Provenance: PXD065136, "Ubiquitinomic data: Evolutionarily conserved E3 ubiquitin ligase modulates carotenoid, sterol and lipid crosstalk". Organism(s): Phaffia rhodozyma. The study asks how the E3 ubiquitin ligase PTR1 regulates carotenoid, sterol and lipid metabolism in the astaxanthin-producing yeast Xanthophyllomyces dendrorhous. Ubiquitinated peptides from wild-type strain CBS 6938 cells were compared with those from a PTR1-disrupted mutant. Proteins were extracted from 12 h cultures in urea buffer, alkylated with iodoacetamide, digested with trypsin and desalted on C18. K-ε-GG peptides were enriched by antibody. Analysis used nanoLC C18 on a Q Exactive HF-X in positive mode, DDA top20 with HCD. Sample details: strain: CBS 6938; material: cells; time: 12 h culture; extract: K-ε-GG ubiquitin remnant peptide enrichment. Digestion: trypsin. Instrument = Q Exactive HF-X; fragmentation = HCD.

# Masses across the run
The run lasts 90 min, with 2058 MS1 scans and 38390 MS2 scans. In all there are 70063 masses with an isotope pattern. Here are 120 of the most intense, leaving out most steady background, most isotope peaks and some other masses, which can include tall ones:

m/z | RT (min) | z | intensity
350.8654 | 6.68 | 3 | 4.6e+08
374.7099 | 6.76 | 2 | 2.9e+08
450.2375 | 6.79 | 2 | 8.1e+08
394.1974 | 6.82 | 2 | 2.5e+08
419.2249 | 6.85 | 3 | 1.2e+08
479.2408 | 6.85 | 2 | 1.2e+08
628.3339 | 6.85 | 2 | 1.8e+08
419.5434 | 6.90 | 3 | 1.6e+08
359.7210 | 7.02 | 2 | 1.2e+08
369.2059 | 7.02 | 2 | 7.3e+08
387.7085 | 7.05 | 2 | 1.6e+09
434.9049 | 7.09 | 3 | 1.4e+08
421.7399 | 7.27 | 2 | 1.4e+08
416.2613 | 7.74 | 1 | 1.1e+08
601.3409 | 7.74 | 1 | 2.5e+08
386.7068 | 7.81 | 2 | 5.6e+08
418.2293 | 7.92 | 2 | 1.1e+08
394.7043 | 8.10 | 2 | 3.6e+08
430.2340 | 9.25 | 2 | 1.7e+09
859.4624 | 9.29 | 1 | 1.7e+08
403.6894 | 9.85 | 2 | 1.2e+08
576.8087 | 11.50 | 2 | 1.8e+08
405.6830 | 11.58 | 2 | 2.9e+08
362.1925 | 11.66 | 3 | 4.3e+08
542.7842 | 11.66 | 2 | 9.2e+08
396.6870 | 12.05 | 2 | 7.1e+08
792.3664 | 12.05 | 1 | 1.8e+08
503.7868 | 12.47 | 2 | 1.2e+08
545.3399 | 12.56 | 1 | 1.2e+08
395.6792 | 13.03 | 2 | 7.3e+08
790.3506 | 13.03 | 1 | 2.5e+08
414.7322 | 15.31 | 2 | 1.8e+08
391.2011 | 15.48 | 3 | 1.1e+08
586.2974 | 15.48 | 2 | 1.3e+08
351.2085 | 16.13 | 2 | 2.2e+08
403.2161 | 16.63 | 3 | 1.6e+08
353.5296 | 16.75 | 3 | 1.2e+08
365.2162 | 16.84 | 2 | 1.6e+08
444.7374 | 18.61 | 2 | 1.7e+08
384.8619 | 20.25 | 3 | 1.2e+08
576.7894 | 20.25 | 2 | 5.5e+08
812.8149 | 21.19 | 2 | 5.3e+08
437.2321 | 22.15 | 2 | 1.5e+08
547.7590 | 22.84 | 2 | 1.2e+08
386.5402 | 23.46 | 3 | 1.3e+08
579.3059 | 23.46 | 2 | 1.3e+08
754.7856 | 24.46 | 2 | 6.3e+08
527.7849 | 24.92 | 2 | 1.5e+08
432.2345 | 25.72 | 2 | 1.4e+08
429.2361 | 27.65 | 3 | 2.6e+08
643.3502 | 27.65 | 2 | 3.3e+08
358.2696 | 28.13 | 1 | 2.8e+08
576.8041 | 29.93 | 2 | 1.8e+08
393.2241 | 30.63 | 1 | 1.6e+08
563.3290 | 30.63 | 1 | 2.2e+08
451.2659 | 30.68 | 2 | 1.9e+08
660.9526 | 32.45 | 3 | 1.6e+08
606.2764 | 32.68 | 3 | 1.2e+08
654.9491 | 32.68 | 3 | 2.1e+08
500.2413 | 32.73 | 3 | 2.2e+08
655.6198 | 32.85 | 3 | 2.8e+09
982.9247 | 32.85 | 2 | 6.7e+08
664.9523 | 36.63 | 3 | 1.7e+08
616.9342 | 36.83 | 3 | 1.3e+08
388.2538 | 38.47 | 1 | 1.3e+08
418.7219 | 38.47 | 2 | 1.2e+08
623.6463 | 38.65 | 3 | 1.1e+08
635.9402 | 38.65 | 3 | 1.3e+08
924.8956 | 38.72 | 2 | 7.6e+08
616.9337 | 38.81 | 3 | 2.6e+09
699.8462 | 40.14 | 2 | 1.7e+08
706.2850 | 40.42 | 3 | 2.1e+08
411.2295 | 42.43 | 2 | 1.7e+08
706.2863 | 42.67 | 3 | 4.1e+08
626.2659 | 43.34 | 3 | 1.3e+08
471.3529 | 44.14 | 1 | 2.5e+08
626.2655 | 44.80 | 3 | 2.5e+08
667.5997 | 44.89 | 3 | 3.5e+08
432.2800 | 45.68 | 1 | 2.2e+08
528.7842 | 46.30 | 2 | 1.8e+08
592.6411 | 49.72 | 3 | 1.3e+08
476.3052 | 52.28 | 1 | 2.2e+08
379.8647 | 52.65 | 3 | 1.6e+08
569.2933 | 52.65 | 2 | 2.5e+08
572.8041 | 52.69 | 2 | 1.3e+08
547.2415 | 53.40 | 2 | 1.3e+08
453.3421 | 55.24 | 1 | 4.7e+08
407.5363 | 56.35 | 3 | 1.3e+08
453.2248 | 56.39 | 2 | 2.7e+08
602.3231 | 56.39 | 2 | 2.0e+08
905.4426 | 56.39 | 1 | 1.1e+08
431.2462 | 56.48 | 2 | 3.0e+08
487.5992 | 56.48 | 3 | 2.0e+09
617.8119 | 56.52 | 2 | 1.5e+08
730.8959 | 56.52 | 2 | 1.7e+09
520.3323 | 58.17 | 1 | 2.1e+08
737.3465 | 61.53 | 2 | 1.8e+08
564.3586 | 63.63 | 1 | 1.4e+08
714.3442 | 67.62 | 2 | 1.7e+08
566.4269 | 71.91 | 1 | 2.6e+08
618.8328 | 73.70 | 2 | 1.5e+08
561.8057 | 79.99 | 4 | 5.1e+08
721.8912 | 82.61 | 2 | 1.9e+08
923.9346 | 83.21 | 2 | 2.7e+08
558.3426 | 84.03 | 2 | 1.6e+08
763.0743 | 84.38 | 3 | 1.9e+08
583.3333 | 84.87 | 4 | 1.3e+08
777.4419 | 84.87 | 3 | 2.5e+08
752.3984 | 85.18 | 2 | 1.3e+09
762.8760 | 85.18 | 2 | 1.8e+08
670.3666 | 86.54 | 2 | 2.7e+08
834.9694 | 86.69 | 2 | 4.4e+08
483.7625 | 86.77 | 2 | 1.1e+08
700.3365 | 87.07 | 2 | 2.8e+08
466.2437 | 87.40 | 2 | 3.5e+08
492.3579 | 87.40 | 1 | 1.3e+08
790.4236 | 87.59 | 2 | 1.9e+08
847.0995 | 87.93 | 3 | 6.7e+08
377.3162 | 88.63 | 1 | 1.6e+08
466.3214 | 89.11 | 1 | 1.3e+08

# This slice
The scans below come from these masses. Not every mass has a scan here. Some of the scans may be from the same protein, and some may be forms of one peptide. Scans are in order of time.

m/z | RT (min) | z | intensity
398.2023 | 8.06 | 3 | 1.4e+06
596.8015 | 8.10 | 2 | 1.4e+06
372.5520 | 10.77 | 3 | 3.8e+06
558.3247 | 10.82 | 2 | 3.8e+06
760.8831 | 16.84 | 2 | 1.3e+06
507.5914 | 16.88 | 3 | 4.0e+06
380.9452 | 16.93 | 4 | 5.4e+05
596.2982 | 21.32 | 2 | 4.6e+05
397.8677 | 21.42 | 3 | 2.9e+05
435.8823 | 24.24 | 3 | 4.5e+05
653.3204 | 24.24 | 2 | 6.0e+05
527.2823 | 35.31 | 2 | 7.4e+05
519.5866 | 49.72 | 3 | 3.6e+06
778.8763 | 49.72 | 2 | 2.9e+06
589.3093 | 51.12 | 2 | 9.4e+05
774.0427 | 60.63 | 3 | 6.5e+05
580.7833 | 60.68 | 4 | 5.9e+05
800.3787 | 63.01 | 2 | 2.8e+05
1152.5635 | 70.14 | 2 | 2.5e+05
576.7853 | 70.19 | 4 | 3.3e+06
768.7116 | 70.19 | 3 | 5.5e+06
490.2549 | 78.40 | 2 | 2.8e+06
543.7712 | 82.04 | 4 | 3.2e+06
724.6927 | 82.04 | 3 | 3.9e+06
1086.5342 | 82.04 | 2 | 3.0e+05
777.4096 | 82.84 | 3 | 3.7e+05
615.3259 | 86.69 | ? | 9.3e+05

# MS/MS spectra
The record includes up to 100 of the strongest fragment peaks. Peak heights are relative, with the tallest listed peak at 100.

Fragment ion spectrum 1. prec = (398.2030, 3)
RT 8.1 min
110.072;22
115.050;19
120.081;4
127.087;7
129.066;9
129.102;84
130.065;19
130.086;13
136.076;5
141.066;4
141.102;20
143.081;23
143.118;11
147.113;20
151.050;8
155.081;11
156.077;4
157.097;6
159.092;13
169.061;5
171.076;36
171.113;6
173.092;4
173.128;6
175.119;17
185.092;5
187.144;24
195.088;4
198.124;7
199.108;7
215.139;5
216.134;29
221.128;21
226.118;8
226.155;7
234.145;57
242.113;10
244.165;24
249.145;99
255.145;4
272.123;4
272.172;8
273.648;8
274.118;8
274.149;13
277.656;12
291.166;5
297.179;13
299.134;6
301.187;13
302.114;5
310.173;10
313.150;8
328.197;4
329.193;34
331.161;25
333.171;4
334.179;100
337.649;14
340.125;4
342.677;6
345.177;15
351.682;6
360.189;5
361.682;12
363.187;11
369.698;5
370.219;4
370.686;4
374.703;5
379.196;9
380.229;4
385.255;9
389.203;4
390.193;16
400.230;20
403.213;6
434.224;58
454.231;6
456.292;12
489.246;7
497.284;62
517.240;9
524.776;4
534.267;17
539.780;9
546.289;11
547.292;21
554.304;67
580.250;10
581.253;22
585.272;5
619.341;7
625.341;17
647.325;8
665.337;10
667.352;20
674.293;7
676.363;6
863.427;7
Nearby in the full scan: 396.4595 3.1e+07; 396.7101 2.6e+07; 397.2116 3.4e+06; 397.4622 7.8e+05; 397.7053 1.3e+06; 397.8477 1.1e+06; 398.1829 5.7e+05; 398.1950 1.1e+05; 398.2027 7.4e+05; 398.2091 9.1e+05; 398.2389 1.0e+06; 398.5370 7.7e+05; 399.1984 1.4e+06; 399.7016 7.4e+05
Best match: SKDWK[GG]AESK (0.99)
From: 60s ribosomal protein l5 (A0A0F7SHW7, Phaffia rhodozyma)
Interpreted peaks: 129.10 y(1)-H2O, 434.22 y(4), 234.15 y(2), 216.13 b(2), 331.16 b(3), 147.11 y(1), 345.18 y(3)-H2O, 159.09 immonium W, 130.09 y(1)-NH3, 363.19 y(3), 517.24 b(4), 313.15 b(3)-H2O, 489.25 a(4), 198.12 b(2)-H2O, 199.11 b(2)-NH3, 676.36 y(5), 173.09 y(3)-H2O²⁺

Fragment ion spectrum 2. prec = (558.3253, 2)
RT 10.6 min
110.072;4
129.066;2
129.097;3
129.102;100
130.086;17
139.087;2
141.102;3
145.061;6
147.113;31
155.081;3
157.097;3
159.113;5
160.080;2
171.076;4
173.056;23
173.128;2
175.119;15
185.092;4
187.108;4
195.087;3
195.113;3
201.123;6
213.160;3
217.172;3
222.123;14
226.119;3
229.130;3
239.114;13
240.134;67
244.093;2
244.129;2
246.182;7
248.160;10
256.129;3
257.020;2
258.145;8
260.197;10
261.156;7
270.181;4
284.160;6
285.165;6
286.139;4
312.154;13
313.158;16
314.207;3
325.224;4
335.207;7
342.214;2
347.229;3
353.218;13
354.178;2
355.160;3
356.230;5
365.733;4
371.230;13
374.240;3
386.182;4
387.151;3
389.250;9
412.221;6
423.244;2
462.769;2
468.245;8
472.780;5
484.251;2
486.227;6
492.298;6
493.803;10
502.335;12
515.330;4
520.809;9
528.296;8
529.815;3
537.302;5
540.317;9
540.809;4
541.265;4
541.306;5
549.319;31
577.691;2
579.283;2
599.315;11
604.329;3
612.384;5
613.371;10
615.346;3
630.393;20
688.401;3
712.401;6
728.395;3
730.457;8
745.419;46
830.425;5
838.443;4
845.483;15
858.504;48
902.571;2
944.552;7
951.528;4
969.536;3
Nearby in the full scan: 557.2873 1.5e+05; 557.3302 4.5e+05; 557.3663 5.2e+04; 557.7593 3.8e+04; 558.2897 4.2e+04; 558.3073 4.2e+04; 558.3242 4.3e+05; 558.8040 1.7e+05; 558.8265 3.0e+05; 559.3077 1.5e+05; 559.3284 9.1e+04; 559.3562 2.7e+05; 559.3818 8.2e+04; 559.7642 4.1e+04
Best match: EKIDQK[GG]IK (0.99)
From: 60s ribosomal protein l5 (A0A0F7SHW7, Phaffia rhodozyma)
Interpreted peaks: 129.10 y(1)-H2O, 240.13 b(2)-H2O, 858.50 y(6), 745.42 y(5), 549.32 p-H2O²⁺, 147.11 y(1), 630.39 y(4), 130.09 y(1)-NH3, 353.22 b(3)-H2O, 371.23 b(3), 502.34 y(3), 599.32 internal IDQK[GG], 260.20 y(2), 493.80 y(7)²⁺, 613.37 y(4)-NH3, 468.25 b(4)-H2O, 258.15 b(2), 486.23 internal DQK[GG], 356.23 internal K[GG]I, 612.38 y(4)-H2O, 951.53 b(7)-H2O, 838.44 b(6)-H2O, 728.40 y(5)-NH3, 969.54 b(7), 244.09 internal DQ

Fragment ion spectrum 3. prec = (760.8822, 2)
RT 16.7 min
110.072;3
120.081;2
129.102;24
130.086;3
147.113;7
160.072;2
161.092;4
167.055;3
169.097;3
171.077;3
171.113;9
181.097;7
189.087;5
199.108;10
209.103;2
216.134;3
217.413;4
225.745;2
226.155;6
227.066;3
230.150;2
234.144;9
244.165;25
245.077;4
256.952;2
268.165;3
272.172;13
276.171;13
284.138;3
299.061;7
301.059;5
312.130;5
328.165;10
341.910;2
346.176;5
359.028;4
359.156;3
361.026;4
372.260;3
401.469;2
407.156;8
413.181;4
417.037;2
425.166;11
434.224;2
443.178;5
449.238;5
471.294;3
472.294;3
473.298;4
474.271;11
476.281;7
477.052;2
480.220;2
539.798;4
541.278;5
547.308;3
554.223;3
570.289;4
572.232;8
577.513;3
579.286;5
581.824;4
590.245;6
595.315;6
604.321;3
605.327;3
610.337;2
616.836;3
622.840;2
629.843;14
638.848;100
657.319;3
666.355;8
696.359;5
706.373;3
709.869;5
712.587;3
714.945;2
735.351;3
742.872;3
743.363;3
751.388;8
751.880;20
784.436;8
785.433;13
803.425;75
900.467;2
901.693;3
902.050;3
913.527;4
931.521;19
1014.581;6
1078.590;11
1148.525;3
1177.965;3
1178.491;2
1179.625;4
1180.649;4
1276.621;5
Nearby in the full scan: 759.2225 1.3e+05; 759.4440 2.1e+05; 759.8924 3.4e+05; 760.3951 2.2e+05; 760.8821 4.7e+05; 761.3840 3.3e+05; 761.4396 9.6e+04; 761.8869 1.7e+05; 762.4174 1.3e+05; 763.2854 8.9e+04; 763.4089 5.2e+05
Best match: EDPTFKPTEK[GG]SK (0.99)
From: 60s ribosomal protein l5 (A0A0F7SHW7, Phaffia rhodozyma)
Interpreted peaks: 638.85 y(10)²⁺, 803.43 y(6), 129.10 y(1)-H2O, 751.88 p-H2O²⁺, 931.52 y(7), 629.84 y(10)-H2O²⁺, 276.17 internal FK, 1078.59 y(8), 425.17 b(4)-H2O, 474.27 internal PTFK, 199.11 internal PT, 328.17 internal PTF-H2O, 171.11 internal PT-CO, 234.14 y(2), 572.23 b(5)-H2O, 476.28 y(3), 147.11 y(1), 181.10 internal PT-H2O, 590.25 b(5), 226.16 internal KP, 346.18 internal PTF, 696.36 y(11)²⁺, 443.18 b(4), 539.80 y(8)²⁺, 245.08 b(2), 570.29 internal PTEK[GG], 605.33 y(4), 657.32 internal PTEK[GG]S, 706.37 y(5), 216.13 y(2)-H2O, 130.09 y(1)-NH3, 227.07 b(2)-H2O, 120.08 immonium F

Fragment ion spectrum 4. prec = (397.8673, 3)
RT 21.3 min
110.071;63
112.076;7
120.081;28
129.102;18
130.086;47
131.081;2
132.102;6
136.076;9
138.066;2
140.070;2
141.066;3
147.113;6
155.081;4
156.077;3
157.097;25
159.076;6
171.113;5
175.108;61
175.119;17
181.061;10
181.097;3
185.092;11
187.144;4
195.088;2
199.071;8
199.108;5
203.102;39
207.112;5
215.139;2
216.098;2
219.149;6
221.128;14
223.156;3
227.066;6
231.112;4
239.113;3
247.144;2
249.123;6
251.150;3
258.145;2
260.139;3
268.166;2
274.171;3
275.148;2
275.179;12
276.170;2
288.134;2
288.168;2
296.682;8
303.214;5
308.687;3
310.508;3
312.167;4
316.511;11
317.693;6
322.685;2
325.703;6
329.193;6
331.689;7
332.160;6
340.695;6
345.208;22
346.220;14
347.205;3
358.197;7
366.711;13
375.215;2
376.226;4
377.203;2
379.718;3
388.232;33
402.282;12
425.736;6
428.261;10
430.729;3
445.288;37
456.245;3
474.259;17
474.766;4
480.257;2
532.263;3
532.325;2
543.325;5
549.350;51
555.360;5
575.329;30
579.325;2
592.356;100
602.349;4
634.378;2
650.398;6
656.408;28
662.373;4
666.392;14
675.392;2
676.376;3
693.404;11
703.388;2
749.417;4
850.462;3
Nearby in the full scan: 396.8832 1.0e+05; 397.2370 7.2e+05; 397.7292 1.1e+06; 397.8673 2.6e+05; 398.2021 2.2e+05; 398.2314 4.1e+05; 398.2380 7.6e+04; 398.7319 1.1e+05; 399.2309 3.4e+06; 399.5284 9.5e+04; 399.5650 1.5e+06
Against scan 3, the neutral mass is about 329.17 Da lighter. The peaks in common include scan 3's y(1). Shifted by that mass, divided by the ion's charge: that scan's y(5) to 377.20 (y(3) here), y(6) to 474.26 (y(4) here), y(7) to 602.35 (y(5) here), y(8) to 749.42 (y(6) here), y(8)²⁺ to 375.22 (y(6)²⁺ here).
Best match: EDPTFKPTEK (0.90)
From: 60s ribosomal protein l5 (A0A0F7SHW7, Phaffia rhodozyma)
Interpreted peaks: 130.09 y(1)-NH3, 120.08 immonium F, 129.10 y(1)-H2O, 474.26 y(4), 316.51 y(8)³⁺, 425.74 y(7)²⁺, 147.11 y(1), 227.07 b(2)-H2O, 602.35 y(5), 749.42 y(6), 850.46 y(7), 456.25 y(4)-H2O, 258.15 y(2)-H2O, 375.22 y(6)²⁺, 377.20 y(3)

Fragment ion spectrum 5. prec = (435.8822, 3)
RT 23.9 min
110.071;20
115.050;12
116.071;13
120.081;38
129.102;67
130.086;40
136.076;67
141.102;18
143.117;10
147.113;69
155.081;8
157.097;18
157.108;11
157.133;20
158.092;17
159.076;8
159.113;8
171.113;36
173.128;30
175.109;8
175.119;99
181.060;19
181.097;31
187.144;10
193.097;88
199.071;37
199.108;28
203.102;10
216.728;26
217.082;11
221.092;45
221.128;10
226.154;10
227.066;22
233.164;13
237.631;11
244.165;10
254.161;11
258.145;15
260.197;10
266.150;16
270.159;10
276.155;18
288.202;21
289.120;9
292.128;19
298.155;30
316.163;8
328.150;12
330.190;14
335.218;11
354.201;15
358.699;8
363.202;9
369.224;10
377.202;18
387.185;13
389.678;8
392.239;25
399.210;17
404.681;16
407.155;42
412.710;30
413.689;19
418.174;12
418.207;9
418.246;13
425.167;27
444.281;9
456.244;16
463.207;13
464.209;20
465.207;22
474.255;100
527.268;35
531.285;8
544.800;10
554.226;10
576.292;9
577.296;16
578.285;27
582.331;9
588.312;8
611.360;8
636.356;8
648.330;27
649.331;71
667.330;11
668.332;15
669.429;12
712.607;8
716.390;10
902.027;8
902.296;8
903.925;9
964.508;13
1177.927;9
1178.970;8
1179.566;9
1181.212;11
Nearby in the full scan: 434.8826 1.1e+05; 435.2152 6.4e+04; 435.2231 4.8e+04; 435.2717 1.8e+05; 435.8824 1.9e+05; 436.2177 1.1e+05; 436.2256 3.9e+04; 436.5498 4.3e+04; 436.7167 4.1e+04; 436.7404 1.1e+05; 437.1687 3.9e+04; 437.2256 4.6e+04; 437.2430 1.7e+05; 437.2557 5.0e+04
Compared with scan 4, this peptide measures about 114.04 Da heavier. Shared peaks include that scan's y(1), y(3) and y(4). Shifted by that mass: that scan's y(5) to 716.39, y(7) to 964.51.
Best match: EDPTFK[GG]PTEK (0.99)
From: 60s ribosomal protein l5 (A0A0F7SHW7, Phaffia rhodozyma)
Interpreted peaks: 474.26 y(4), 147.11 y(1), 129.10 y(1)-H2O, 130.09 y(1)-NH3, 120.08 immonium F, 425.17 b(4)-H2O, 227.07 b(2)-H2O, 377.20 y(3), 276.16 y(2), 456.24 y(4)-H2O, 258.15 y(2)-H2O, 964.51 y(7), 328.15 internal PTE, 217.08 a(2), 237.63 y(4)²⁺, 716.39 y(5), 588.31 internal PTFK[GG], 531.29 y(8)²⁺, 358.70 y(5)²⁺

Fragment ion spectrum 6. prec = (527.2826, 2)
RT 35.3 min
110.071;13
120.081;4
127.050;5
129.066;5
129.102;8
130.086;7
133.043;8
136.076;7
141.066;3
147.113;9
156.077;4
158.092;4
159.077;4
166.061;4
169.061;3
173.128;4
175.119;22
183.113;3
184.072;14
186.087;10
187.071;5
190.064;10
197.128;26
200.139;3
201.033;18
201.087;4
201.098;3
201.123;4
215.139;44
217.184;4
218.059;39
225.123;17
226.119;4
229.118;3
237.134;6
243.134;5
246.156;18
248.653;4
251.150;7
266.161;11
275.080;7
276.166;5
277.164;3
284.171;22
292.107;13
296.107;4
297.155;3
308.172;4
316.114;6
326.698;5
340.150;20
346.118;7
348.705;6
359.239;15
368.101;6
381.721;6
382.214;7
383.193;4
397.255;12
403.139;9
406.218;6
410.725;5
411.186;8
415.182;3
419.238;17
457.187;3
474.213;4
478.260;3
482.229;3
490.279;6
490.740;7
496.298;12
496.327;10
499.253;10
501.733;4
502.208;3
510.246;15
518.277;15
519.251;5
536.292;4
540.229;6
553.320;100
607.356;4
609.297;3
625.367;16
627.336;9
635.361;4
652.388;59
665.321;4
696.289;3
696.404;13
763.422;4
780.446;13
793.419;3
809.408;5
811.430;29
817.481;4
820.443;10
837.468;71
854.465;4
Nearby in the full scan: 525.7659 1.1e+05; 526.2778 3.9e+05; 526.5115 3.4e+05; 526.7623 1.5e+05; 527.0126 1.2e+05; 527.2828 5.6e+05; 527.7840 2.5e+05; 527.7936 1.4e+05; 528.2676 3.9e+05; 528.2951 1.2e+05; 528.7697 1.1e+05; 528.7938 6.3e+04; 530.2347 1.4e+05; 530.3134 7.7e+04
Best match: ELDAEVLHK (0.99)
From: 60s ribosomal protein l5 (A0A0F7SHW7, Phaffia rhodozyma)
Interpreted peaks: 215.14 a(2), 811.43 y(7), 284.17 y(2), 340.15 b(3)-H2O, 225.12 b(2)-H2O, 625.37 y(5), 518.28 p-H2O²⁺, 110.07 immonium H, 696.40 y(6), 397.26 y(3), 266.16 y(2)-H2O, 496.33 y(4), 147.11 y(1), 411.19 b(4)-H2O, 129.10 y(1)-H2O, 130.09 y(1)-NH3, 348.71 y(6)²⁺, 406.22 y(7)²⁺, 540.23 b(5)-H2O, 316.11 internal DAE, 243.13 b(2), 607.36 y(5)-H2O, 415.18 internal DAEV, 793.42 y(7)-H2O

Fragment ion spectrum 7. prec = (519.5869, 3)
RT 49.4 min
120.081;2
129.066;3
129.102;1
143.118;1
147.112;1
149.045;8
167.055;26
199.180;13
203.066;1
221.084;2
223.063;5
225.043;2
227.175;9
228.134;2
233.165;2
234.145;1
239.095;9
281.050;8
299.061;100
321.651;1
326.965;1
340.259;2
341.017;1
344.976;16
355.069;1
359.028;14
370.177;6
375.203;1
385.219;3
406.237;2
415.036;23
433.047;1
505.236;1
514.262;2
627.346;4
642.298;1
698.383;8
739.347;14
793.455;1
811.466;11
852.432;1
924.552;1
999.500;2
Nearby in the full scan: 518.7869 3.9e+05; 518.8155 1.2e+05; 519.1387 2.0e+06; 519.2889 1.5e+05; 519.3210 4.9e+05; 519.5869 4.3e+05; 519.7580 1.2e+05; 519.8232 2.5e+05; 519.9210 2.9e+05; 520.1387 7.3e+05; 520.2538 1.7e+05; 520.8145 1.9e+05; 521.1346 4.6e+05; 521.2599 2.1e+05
Best match: GASDGGIFIPHSENR (0.90)
From: 60s ribosomal protein l5 (A0A0F7SHW7, Phaffia rhodozyma)
Interpreted peaks: 739.35 y(6), 370.18 y(6)²⁺, 129.07 b(2), 120.08 immonium F, 999.50 y(8), 505.24 y(4), 852.43 y(7), 321.65 y(5)²⁺, 642.30 y(5)
Probably co-isolated: LLLAIEHTK, charge 2, m/z 519.32; its peaks: 147.11 y(1), 227.18 b(2), 340.26 b(3), 385.22 y(3), 514.26 y(4), 627.35 y(5), 698.38 y(6), 811.47 y(7), 924.55 y(8)

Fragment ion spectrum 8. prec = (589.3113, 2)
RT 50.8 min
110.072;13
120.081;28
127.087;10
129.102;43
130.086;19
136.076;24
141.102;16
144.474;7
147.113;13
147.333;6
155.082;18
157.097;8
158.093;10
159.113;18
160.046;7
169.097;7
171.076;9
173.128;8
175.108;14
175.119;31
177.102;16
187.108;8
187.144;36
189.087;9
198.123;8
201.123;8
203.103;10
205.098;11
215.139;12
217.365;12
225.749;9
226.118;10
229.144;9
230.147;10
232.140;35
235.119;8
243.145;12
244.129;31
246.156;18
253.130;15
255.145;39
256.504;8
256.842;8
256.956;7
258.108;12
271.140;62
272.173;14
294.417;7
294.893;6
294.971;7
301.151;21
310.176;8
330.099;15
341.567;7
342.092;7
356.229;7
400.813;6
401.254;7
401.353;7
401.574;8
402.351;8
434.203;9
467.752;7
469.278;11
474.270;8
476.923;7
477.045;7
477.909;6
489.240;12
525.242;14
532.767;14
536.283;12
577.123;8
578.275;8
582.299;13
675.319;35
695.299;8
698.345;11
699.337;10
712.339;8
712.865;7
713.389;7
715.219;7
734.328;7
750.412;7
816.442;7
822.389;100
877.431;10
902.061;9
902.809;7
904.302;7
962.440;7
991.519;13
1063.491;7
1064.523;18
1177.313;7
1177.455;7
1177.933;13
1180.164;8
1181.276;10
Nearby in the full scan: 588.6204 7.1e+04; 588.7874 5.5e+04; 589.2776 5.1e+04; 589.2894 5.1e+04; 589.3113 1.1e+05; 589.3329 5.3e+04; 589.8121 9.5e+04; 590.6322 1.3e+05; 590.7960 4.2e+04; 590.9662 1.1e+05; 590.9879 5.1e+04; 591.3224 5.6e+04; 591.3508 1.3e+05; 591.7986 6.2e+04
Best match: IK[GG]FWNEAR (0.99)
From: 60s ribosomal protein l5 (A0A0F7SHW7, Phaffia rhodozyma)
Interpreted peaks: 822.39 y(6), 675.32 y(5), 175.12 y(1), 120.08 immonium F, 246.16 y(2), 1064.52 y(7), 532.77 y(7)²⁺, 489.24 y(4), 158.09 y(1)-NH3, 356.23 b(2)

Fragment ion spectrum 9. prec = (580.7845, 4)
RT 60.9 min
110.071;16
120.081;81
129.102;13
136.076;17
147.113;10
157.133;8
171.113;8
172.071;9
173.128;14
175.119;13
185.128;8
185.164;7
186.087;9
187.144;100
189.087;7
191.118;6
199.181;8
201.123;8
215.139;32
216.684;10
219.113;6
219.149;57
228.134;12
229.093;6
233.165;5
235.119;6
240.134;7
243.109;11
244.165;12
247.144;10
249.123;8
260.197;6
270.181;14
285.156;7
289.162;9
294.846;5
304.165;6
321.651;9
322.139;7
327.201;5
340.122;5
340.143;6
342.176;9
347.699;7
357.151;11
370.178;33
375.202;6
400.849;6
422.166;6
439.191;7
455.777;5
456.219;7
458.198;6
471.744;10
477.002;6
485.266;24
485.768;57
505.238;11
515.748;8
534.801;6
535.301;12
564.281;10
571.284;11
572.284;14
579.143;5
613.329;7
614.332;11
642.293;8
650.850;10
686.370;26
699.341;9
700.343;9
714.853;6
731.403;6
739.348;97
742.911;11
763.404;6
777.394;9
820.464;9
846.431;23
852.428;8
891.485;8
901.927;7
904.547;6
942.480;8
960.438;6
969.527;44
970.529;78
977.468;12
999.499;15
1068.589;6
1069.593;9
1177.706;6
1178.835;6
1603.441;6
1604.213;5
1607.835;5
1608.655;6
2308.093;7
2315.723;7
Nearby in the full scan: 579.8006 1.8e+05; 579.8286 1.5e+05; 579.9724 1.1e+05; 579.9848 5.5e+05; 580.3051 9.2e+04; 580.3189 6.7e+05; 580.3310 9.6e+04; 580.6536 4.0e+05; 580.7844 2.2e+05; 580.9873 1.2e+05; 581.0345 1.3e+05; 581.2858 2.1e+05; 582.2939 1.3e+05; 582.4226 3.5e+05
Relative to scan 7, this peptide measures about 763.37 Da heavier. Shared peaks include that scan's y(4), y(5), y(5)²⁺, y(6), y(6)²⁺, y(7) and y(8).
Best match: VFGAM[Oxidation]K[GG]GASDGGIFIPHSENR (0.99)
From: 60s ribosomal protein l5 (A0A0F7SHW7, Phaffia rhodozyma)
Interpreted peaks: 739.35 y(6), 120.08 immonium F, 219.15 a(2), 370.18 y(6)²⁺, 110.07 immonium H, 999.50 y(8), 175.12 y(1), 228.13 internal GGI, 505.24 y(4), 247.14 b(2), 289.16 y(2), 321.65 y(5)²⁺, 852.43 y(7), 642.29 y(5), 304.17 b(3), 375.20 b(4), 714.85 y(13)²⁺

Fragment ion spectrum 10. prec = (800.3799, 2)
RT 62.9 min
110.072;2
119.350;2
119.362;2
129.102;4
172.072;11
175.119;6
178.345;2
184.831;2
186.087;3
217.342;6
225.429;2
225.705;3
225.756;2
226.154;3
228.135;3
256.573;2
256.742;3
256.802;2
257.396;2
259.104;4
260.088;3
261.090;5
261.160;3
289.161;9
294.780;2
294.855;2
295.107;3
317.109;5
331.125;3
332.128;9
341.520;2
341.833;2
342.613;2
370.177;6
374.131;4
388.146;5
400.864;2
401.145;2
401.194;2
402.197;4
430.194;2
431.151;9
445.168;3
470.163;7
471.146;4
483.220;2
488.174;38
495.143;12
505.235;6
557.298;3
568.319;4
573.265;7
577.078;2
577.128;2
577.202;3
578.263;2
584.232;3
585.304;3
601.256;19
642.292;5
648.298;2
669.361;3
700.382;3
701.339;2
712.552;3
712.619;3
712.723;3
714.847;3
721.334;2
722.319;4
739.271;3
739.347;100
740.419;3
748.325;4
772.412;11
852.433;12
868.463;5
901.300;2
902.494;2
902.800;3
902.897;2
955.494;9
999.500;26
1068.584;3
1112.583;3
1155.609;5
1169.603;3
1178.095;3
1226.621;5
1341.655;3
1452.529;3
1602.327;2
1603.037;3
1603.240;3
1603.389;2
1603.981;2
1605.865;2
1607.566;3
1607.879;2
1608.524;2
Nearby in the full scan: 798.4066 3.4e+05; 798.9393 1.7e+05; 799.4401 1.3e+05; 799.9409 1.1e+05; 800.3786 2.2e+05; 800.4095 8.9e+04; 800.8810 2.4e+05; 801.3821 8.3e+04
Against scan 7, the neutral mass is about 43.01 Da heavier. The peaks in common include that scan's y(4), y(5), y(6), y(7) and y(8). Shifted by that mass: that scan's b(2) to 172.07.
Best match: [Carbamyl]-GASDGGIFIPHSENR (0.90)
From: 60s ribosomal protein l5 (A0A0F7SHW7, Phaffia rhodozyma)
Interpreted peaks: 739.35 y(6), 488.17 b(6), 999.50 y(8), 601.26 b(7), 852.43 y(7), 172.07 b(2), 431.15 b(5), 289.16 y(2), 573.27 a(7), 470.16 b(6)-H2O, 175.12 y(1), 505.24 y(4), 1226.62 y(11), 642.29 y(5), 317.11 internal SDGG, 748.33 b(8), 259.10 b(3), 722.32 y(6)-NH3, 374.13 b(4), 1341.66 y(12), 1112.58 y(9), 228.14 internal GGI, 260.09 internal SDG, 331.13 internal SEN, 1169.60 y(10), 261.16 internal IF, 585.30 y(10)²⁺, 714.85 y(13)²⁺, 721.33 y(6)-H2O, 110.07 immonium H

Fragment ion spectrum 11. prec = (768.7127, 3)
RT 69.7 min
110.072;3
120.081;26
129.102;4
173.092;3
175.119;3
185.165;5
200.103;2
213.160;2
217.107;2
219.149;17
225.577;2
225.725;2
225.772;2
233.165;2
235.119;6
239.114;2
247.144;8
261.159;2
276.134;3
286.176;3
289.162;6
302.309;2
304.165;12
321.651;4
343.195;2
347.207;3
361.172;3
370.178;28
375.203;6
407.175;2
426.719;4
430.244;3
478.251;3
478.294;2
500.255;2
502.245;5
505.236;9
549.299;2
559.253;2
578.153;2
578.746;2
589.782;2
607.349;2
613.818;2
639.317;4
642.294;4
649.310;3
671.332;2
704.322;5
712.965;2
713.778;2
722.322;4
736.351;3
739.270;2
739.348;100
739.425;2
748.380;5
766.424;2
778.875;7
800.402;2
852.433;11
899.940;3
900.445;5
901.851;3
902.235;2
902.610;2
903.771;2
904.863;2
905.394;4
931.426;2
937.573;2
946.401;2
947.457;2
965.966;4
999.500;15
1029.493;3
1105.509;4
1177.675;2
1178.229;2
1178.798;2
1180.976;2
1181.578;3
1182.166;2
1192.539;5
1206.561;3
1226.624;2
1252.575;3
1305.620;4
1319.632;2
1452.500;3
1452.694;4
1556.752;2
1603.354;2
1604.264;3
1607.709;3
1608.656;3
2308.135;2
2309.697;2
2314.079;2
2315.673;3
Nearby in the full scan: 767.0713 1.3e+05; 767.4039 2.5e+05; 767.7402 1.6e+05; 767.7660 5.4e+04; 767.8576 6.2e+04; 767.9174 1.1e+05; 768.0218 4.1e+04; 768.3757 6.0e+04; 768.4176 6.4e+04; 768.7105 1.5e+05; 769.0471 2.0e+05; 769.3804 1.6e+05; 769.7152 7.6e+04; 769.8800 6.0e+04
Against scan 9, this peptide measures about 15.99 Da lighter. Shared peaks include that scan's y(2), y(4), y(5), y(5)²⁺, y(6), y(6)²⁺, y(7) and y(8).
Best match: VFGAMK[GG]GASDGGIFIPHSENR (0.99)
From: 60s ribosomal protein l5 (A0A0F7SHW7, Phaffia rhodozyma)
Interpreted peaks: 739.35 y(6), 370.18 y(6)²⁺, 120.08 immonium F, 219.15 a(2), 999.50 y(8), 304.17 b(3), 852.43 y(7), 505.24 y(4), 247.14 b(2), 778.88 y(15)²⁺, 289.16 y(2), 235.12 internal PH, 375.20 b(4), 748.38 b(6), 1192.54 b(12), 900.45 b(17)²⁺, 502.25 internal GAMK[GG], 642.29 y(5), 426.72 y(7)²⁺, 321.65 y(5)²⁺, 1305.62 b(13), 722.32 y(6)-NH3, 1452.69 b(14), 110.07 immonium H, 361.17 y(6)-H2O²⁺, 899.94 y(16)²⁺, 276.13 internal FGA, 347.21 a(4), 1029.49 y(19)²⁺, 175.12 y(1), 233.17 internal IF-CO, 500.26 y(8)²⁺, 1226.62 y(11), 613.82 y(11)²⁺, 407.18 internal FGAM, 1556.75 y(15), 559.25 b(11)-H2O²⁺, 671.33 y(12)²⁺, 261.16 internal IF

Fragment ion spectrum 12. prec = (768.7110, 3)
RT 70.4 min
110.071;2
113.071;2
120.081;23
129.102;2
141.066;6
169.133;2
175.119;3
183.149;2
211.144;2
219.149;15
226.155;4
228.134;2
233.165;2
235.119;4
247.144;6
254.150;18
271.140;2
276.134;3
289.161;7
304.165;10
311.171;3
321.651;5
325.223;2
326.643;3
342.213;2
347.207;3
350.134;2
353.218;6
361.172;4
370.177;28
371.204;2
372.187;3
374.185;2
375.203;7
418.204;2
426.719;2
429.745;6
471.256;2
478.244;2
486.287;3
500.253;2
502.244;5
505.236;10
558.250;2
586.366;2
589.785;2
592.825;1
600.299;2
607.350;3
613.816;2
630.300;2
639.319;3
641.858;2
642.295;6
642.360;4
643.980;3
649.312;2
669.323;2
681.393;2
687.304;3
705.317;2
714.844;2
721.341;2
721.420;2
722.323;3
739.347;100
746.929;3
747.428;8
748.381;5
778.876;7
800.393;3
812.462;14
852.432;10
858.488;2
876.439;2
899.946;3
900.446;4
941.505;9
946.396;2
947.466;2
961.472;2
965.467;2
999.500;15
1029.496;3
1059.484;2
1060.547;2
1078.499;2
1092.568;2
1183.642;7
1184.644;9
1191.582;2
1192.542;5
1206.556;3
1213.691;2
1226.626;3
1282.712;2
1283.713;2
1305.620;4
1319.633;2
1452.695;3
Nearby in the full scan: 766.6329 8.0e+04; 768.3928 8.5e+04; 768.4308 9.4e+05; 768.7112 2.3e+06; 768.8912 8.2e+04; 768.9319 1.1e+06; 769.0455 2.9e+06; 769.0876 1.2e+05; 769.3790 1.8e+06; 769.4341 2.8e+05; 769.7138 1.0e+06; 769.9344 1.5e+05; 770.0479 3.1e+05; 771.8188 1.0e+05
Same precursor as scan 11. Shared peaks include that scan's y(7)²⁺, y(8), y(8)²⁺, y(11), y(11)²⁺, y(15)²⁺, y(16)²⁺ and y(19)²⁺.
Best match: VFGAMK[GG]GASDGGIFIPHSENR (0.99)
From: 60s ribosomal protein l5 (A0A0F7SHW7, Phaffia rhodozyma)
Interpreted peaks: 739.35 y(6), 370.18 y(6)²⁺, 120.08 immonium F, 219.15 a(2), 999.50 y(8), 304.17 b(3), 505.24 y(4), 852.43 y(7), 778.88 y(15)²⁺, 375.20 b(4), 289.16 y(2), 247.14 b(2), 642.30 y(5), 748.38 b(6), 1192.54 b(12), 321.65 y(5)²⁺, 502.24 internal GAMK[GG], 235.12 internal PH, 361.17 y(6)-H2O²⁺, 900.45 b(17)²⁺, 1305.62 b(13), 899.95 y(16)²⁺, 347.21 a(4), 1029.50 y(19)²⁺, 722.32 y(6)-NH3, 175.12 y(1), 1226.63 y(11), 1452.70 b(14), 276.13 internal FGA, 1078.50 b(10), 500.25 y(8)²⁺, 426.72 y(7)²⁺, 965.47 y(17)²⁺, 110.07 immonium H, 714.84 y(13)²⁺, 228.13 internal GGI, 371.20 internal K[GG]GA, 374.19 internal MK[GG], 211.14 internal IP, 613.82 y(11)²⁺, 876.44 b(8), 721.34 y(6)-H2O, 418.20 y(3), 183.15 internal IP-CO

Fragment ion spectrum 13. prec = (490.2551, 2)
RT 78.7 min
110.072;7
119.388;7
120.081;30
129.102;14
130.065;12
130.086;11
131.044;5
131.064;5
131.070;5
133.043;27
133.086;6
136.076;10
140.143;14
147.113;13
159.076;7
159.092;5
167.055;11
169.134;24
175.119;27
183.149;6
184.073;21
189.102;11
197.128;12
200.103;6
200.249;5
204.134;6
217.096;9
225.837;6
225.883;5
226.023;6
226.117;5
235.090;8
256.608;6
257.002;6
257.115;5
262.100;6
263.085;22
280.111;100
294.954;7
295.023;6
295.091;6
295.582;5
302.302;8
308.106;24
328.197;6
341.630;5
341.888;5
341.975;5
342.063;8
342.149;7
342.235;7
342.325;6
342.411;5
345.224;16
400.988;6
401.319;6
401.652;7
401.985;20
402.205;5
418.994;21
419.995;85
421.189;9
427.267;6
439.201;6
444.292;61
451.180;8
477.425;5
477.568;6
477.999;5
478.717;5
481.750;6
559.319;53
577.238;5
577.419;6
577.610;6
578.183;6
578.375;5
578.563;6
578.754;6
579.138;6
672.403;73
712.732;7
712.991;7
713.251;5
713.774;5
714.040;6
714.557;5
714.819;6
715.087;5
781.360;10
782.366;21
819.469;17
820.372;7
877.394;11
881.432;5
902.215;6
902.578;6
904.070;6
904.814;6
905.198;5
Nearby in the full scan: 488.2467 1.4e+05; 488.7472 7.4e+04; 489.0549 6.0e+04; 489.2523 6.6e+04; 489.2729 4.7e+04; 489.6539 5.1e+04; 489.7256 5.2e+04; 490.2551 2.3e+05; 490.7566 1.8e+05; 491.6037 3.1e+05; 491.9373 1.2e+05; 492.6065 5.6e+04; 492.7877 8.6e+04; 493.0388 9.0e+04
Best match: C[Carbamidomethyl]FLDVGLR (0.99)
From: 60s ribosomal protein l5 (A0A0F7SHW7, Phaffia rhodozyma)
Interpreted peaks: 280.11 a(2), 672.40 y(6), 444.29 y(4), 559.32 y(5), 120.08 immonium F, 133.04 a(1), 175.12 y(1), 308.11 b(2), 819.47 y(7), 345.22 y(3), 421.19 b(3), 328.20 y(3)-NH3, 427.27 y(4)-NH3

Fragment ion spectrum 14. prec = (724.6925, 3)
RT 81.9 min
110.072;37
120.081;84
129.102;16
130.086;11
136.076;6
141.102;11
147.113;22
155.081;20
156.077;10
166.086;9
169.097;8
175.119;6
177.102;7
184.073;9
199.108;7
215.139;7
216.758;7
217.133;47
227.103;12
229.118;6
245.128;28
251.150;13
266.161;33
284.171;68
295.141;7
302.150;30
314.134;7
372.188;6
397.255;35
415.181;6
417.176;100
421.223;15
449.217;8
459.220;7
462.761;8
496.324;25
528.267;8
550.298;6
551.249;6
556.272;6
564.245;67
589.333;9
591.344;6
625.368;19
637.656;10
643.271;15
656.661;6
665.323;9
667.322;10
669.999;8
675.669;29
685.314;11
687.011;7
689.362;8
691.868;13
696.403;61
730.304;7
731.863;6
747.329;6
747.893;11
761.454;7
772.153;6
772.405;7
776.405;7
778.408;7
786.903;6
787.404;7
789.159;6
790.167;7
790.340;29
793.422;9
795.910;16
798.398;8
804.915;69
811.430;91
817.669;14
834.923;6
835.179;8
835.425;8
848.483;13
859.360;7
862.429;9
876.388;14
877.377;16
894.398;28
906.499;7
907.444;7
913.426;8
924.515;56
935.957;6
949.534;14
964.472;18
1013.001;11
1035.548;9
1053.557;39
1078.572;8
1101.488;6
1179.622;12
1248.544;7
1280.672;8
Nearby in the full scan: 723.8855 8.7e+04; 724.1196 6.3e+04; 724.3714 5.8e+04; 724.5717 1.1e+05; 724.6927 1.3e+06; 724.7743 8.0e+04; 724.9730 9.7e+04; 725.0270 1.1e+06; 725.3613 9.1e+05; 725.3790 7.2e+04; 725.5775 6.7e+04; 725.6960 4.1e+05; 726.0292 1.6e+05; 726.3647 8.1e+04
Against scan 6, the neutral mass is about 1118.51 Da heavier. The peaks in common include that scan's y(1), y(2), y(3), y(4), y(5), y(6) and y(7).
Best match: FPGFDPESK[GG]ELDAEVLHK (0.99)
From: 60s ribosomal protein l5 (A0A0F7SHW7, Phaffia rhodozyma)
Interpreted peaks: 417.18 internal PGFD, 811.43 y(7), 120.08 immonium F, 804.92 y(13)²⁺, 284.17 y(2), 564.25 b(5), 696.40 y(6), 924.52 y(8), 217.13 a(2), 1053.56 y(9), 110.07 immonium H, 397.26 y(3), 266.16 y(2)-H2O, 302.15 b(3), 675.67 y(17)³⁺, 790.34 b(7), 245.13 b(2), 496.32 y(4), 147.11 y(1), 155.08 internal PG, 625.37 y(5), 964.47 y(16)²⁺, 877.38 b(8), 795.91 y(13)-H2O²⁺, 129.10 y(1)-H2O, 421.22 a(4), 643.27 internal PGFDPE, 251.15 internal LH, 691.87 y(11)²⁺, 227.10 internal PE, 130.09 y(1)-NH3, 685.31 internal PESK[GG]E, 1013.00 y(17)²⁺, 1035.55 y(9)-H2O, 862.43 y(14)²⁺, 793.42 y(7)-H2O, 449.22 b(4), 462.76 y(8)²⁺, 798.40 internal PESK[GG]EL, 199.11 internal PE-CO, 906.50 y(8)-H2O, 459.22 internal ESK[GG], 314.13 internal PES, 1248.54 b(10), 859.36 b(8)-H2O, 372.19 internal K[GG]E, 556.27 internal PESK[GG], 415.18 internal DAEV, 229.12 internal LD, 551.25 b(9)-H2O²⁺, 935.96 y(15)²⁺

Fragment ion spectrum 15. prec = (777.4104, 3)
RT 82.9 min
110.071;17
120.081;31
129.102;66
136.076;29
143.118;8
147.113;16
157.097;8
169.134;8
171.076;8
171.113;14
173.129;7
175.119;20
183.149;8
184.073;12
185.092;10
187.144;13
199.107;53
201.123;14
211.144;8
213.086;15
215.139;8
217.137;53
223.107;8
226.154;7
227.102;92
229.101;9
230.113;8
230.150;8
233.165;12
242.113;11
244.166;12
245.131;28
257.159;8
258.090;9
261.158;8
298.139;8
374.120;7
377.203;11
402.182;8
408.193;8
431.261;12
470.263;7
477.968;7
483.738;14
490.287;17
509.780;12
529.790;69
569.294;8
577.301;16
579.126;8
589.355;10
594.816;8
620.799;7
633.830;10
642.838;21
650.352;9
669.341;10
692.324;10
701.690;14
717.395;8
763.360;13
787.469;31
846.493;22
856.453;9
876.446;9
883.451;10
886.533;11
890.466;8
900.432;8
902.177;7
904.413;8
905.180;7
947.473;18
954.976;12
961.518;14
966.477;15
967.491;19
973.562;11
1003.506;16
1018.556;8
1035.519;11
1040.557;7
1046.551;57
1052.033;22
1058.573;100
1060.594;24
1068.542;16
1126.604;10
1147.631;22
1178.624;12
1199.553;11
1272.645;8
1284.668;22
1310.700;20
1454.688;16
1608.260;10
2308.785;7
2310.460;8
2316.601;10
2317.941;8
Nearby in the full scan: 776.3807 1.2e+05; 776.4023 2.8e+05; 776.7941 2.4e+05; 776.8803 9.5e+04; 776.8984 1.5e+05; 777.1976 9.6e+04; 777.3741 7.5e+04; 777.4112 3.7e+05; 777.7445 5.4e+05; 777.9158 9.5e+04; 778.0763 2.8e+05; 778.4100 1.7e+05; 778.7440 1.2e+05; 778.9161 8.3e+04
Best match: LGLADKYEGVPEPDGSLVLTEK (0.99)
From: 60s ribosomal protein l5 (A0A0F7SHW7, Phaffia rhodozyma)
Interpreted peaks: 1058.57 y(10), 529.79 y(10)²⁺, 129.10 y(1)-H2O, 1046.55 b(10), 136.08 immonium Y, 1284.67 y(12), 846.49 y(8), 642.84 y(12)²⁺, 490.29 y(4), 147.11 y(1), 961.52 y(9), 171.11 b(2), 377.20 y(3), 589.36 y(5), 633.83 y(12)-H2O²⁺, 143.12 a(2), 1272.65 b(12), 1018.56 a(10), 569.29 internal PDGSLV, 890.47 b(8), 1040.56 y(10)-H2O, 470.26 b(5)

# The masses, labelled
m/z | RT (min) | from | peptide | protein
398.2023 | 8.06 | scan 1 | SKDWK[GG]AESK | 60s ribosomal protein l5 (A0A0F7SHW7)
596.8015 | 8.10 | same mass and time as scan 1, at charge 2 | SKDWK[GG]AESK | 60s ribosomal protein l5 (A0A0F7SHW7)
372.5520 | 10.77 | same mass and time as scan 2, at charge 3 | EKIDQK[GG]IK | 60s ribosomal protein l5 (A0A0F7SHW7)
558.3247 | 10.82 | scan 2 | EKIDQK[GG]IK | 60s ribosomal protein l5 (A0A0F7SHW7)
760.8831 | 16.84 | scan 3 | EDPTFKPTEK[GG]SK | 60s ribosomal protein l5 (A0A0F7SHW7)
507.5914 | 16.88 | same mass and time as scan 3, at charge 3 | EDPTFKPTEK[GG]SK | 60s ribosomal protein l5 (A0A0F7SHW7)
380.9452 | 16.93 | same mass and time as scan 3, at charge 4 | EDPTFKPTEK[GG]SK | 60s ribosomal protein l5 (A0A0F7SHW7)
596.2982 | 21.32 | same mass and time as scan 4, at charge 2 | EDPTFKPTEK | 60s ribosomal protein l5 (A0A0F7SHW7)
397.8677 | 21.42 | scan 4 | EDPTFKPTEK | 60s ribosomal protein l5 (A0A0F7SHW7)
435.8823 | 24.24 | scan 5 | EDPTFK[GG]PTEK | 60s ribosomal protein l5 (A0A0F7SHW7)
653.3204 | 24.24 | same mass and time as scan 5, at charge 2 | EDPTFK[GG]PTEK | 60s ribosomal protein l5 (A0A0F7SHW7)
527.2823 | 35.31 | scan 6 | ELDAEVLHK | 60s ribosomal protein l5 (A0A0F7SHW7)
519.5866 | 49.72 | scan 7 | GASDGGIFIPHSENR | 60s ribosomal protein l5 (A0A0F7SHW7)
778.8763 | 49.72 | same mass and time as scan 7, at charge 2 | GASDGGIFIPHSENR | 60s ribosomal protein l5 (A0A0F7SHW7)
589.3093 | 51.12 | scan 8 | IK[GG]FWNEAR | 60s ribosomal protein l5 (A0A0F7SHW7)
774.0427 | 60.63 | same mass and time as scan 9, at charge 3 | VFGAM[Oxidation]K[GG]GASDGGIFIPHSENR | 60s ribosomal protein l5 (A0A0F7SHW7)
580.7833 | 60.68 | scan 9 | VFGAM[Oxidation]K[GG]GASDGGIFIPHSENR | 60s ribosomal protein l5 (A0A0F7SHW7)
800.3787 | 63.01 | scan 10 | [Carbamyl]-GASDGGIFIPHSENR | 60s ribosomal protein l5 (A0A0F7SHW7)
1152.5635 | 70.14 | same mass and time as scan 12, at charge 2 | VFGAMK[GG]GASDGGIFIPHSENR | 60s ribosomal protein l5 (A0A0F7SHW7)
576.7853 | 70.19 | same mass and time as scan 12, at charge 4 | VFGAMK[GG]GASDGGIFIPHSENR | 60s ribosomal protein l5 (A0A0F7SHW7)
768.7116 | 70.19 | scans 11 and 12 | VFGAMK[GG]GASDGGIFIPHSENR | 60s ribosomal protein l5 (A0A0F7SHW7)
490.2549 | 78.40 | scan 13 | C[Carbamidomethyl]FLDVGLR | 60s ribosomal protein l5 (A0A0F7SHW7)
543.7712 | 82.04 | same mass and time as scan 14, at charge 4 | FPGFDPESK[GG]ELDAEVLHK | 60s ribosomal protein l5 (A0A0F7SHW7)
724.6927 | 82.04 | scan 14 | FPGFDPESK[GG]ELDAEVLHK | 60s ribosomal protein l5 (A0A0F7SHW7)
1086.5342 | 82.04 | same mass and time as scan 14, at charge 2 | FPGFDPESK[GG]ELDAEVLHK | 60s ribosomal protein l5 (A0A0F7SHW7)
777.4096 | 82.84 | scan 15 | LGLADKYEGVPEPDGSLVLTEK | 60s ribosomal protein l5 (A0A0F7SHW7)
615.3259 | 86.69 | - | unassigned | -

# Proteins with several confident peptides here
- Scans 1, 2, 3, 4, 5, 6, 7, 8, 9, 10, 11, 12, 13, 14 and 15: 11 peptides of 60s ribosomal protein l5 (A0A0F7SHW7, Phaffia rhodozyma). These scans cover residues 113-134, 146-153, 161-199, 251-269 and 283-296 of its 312 residues.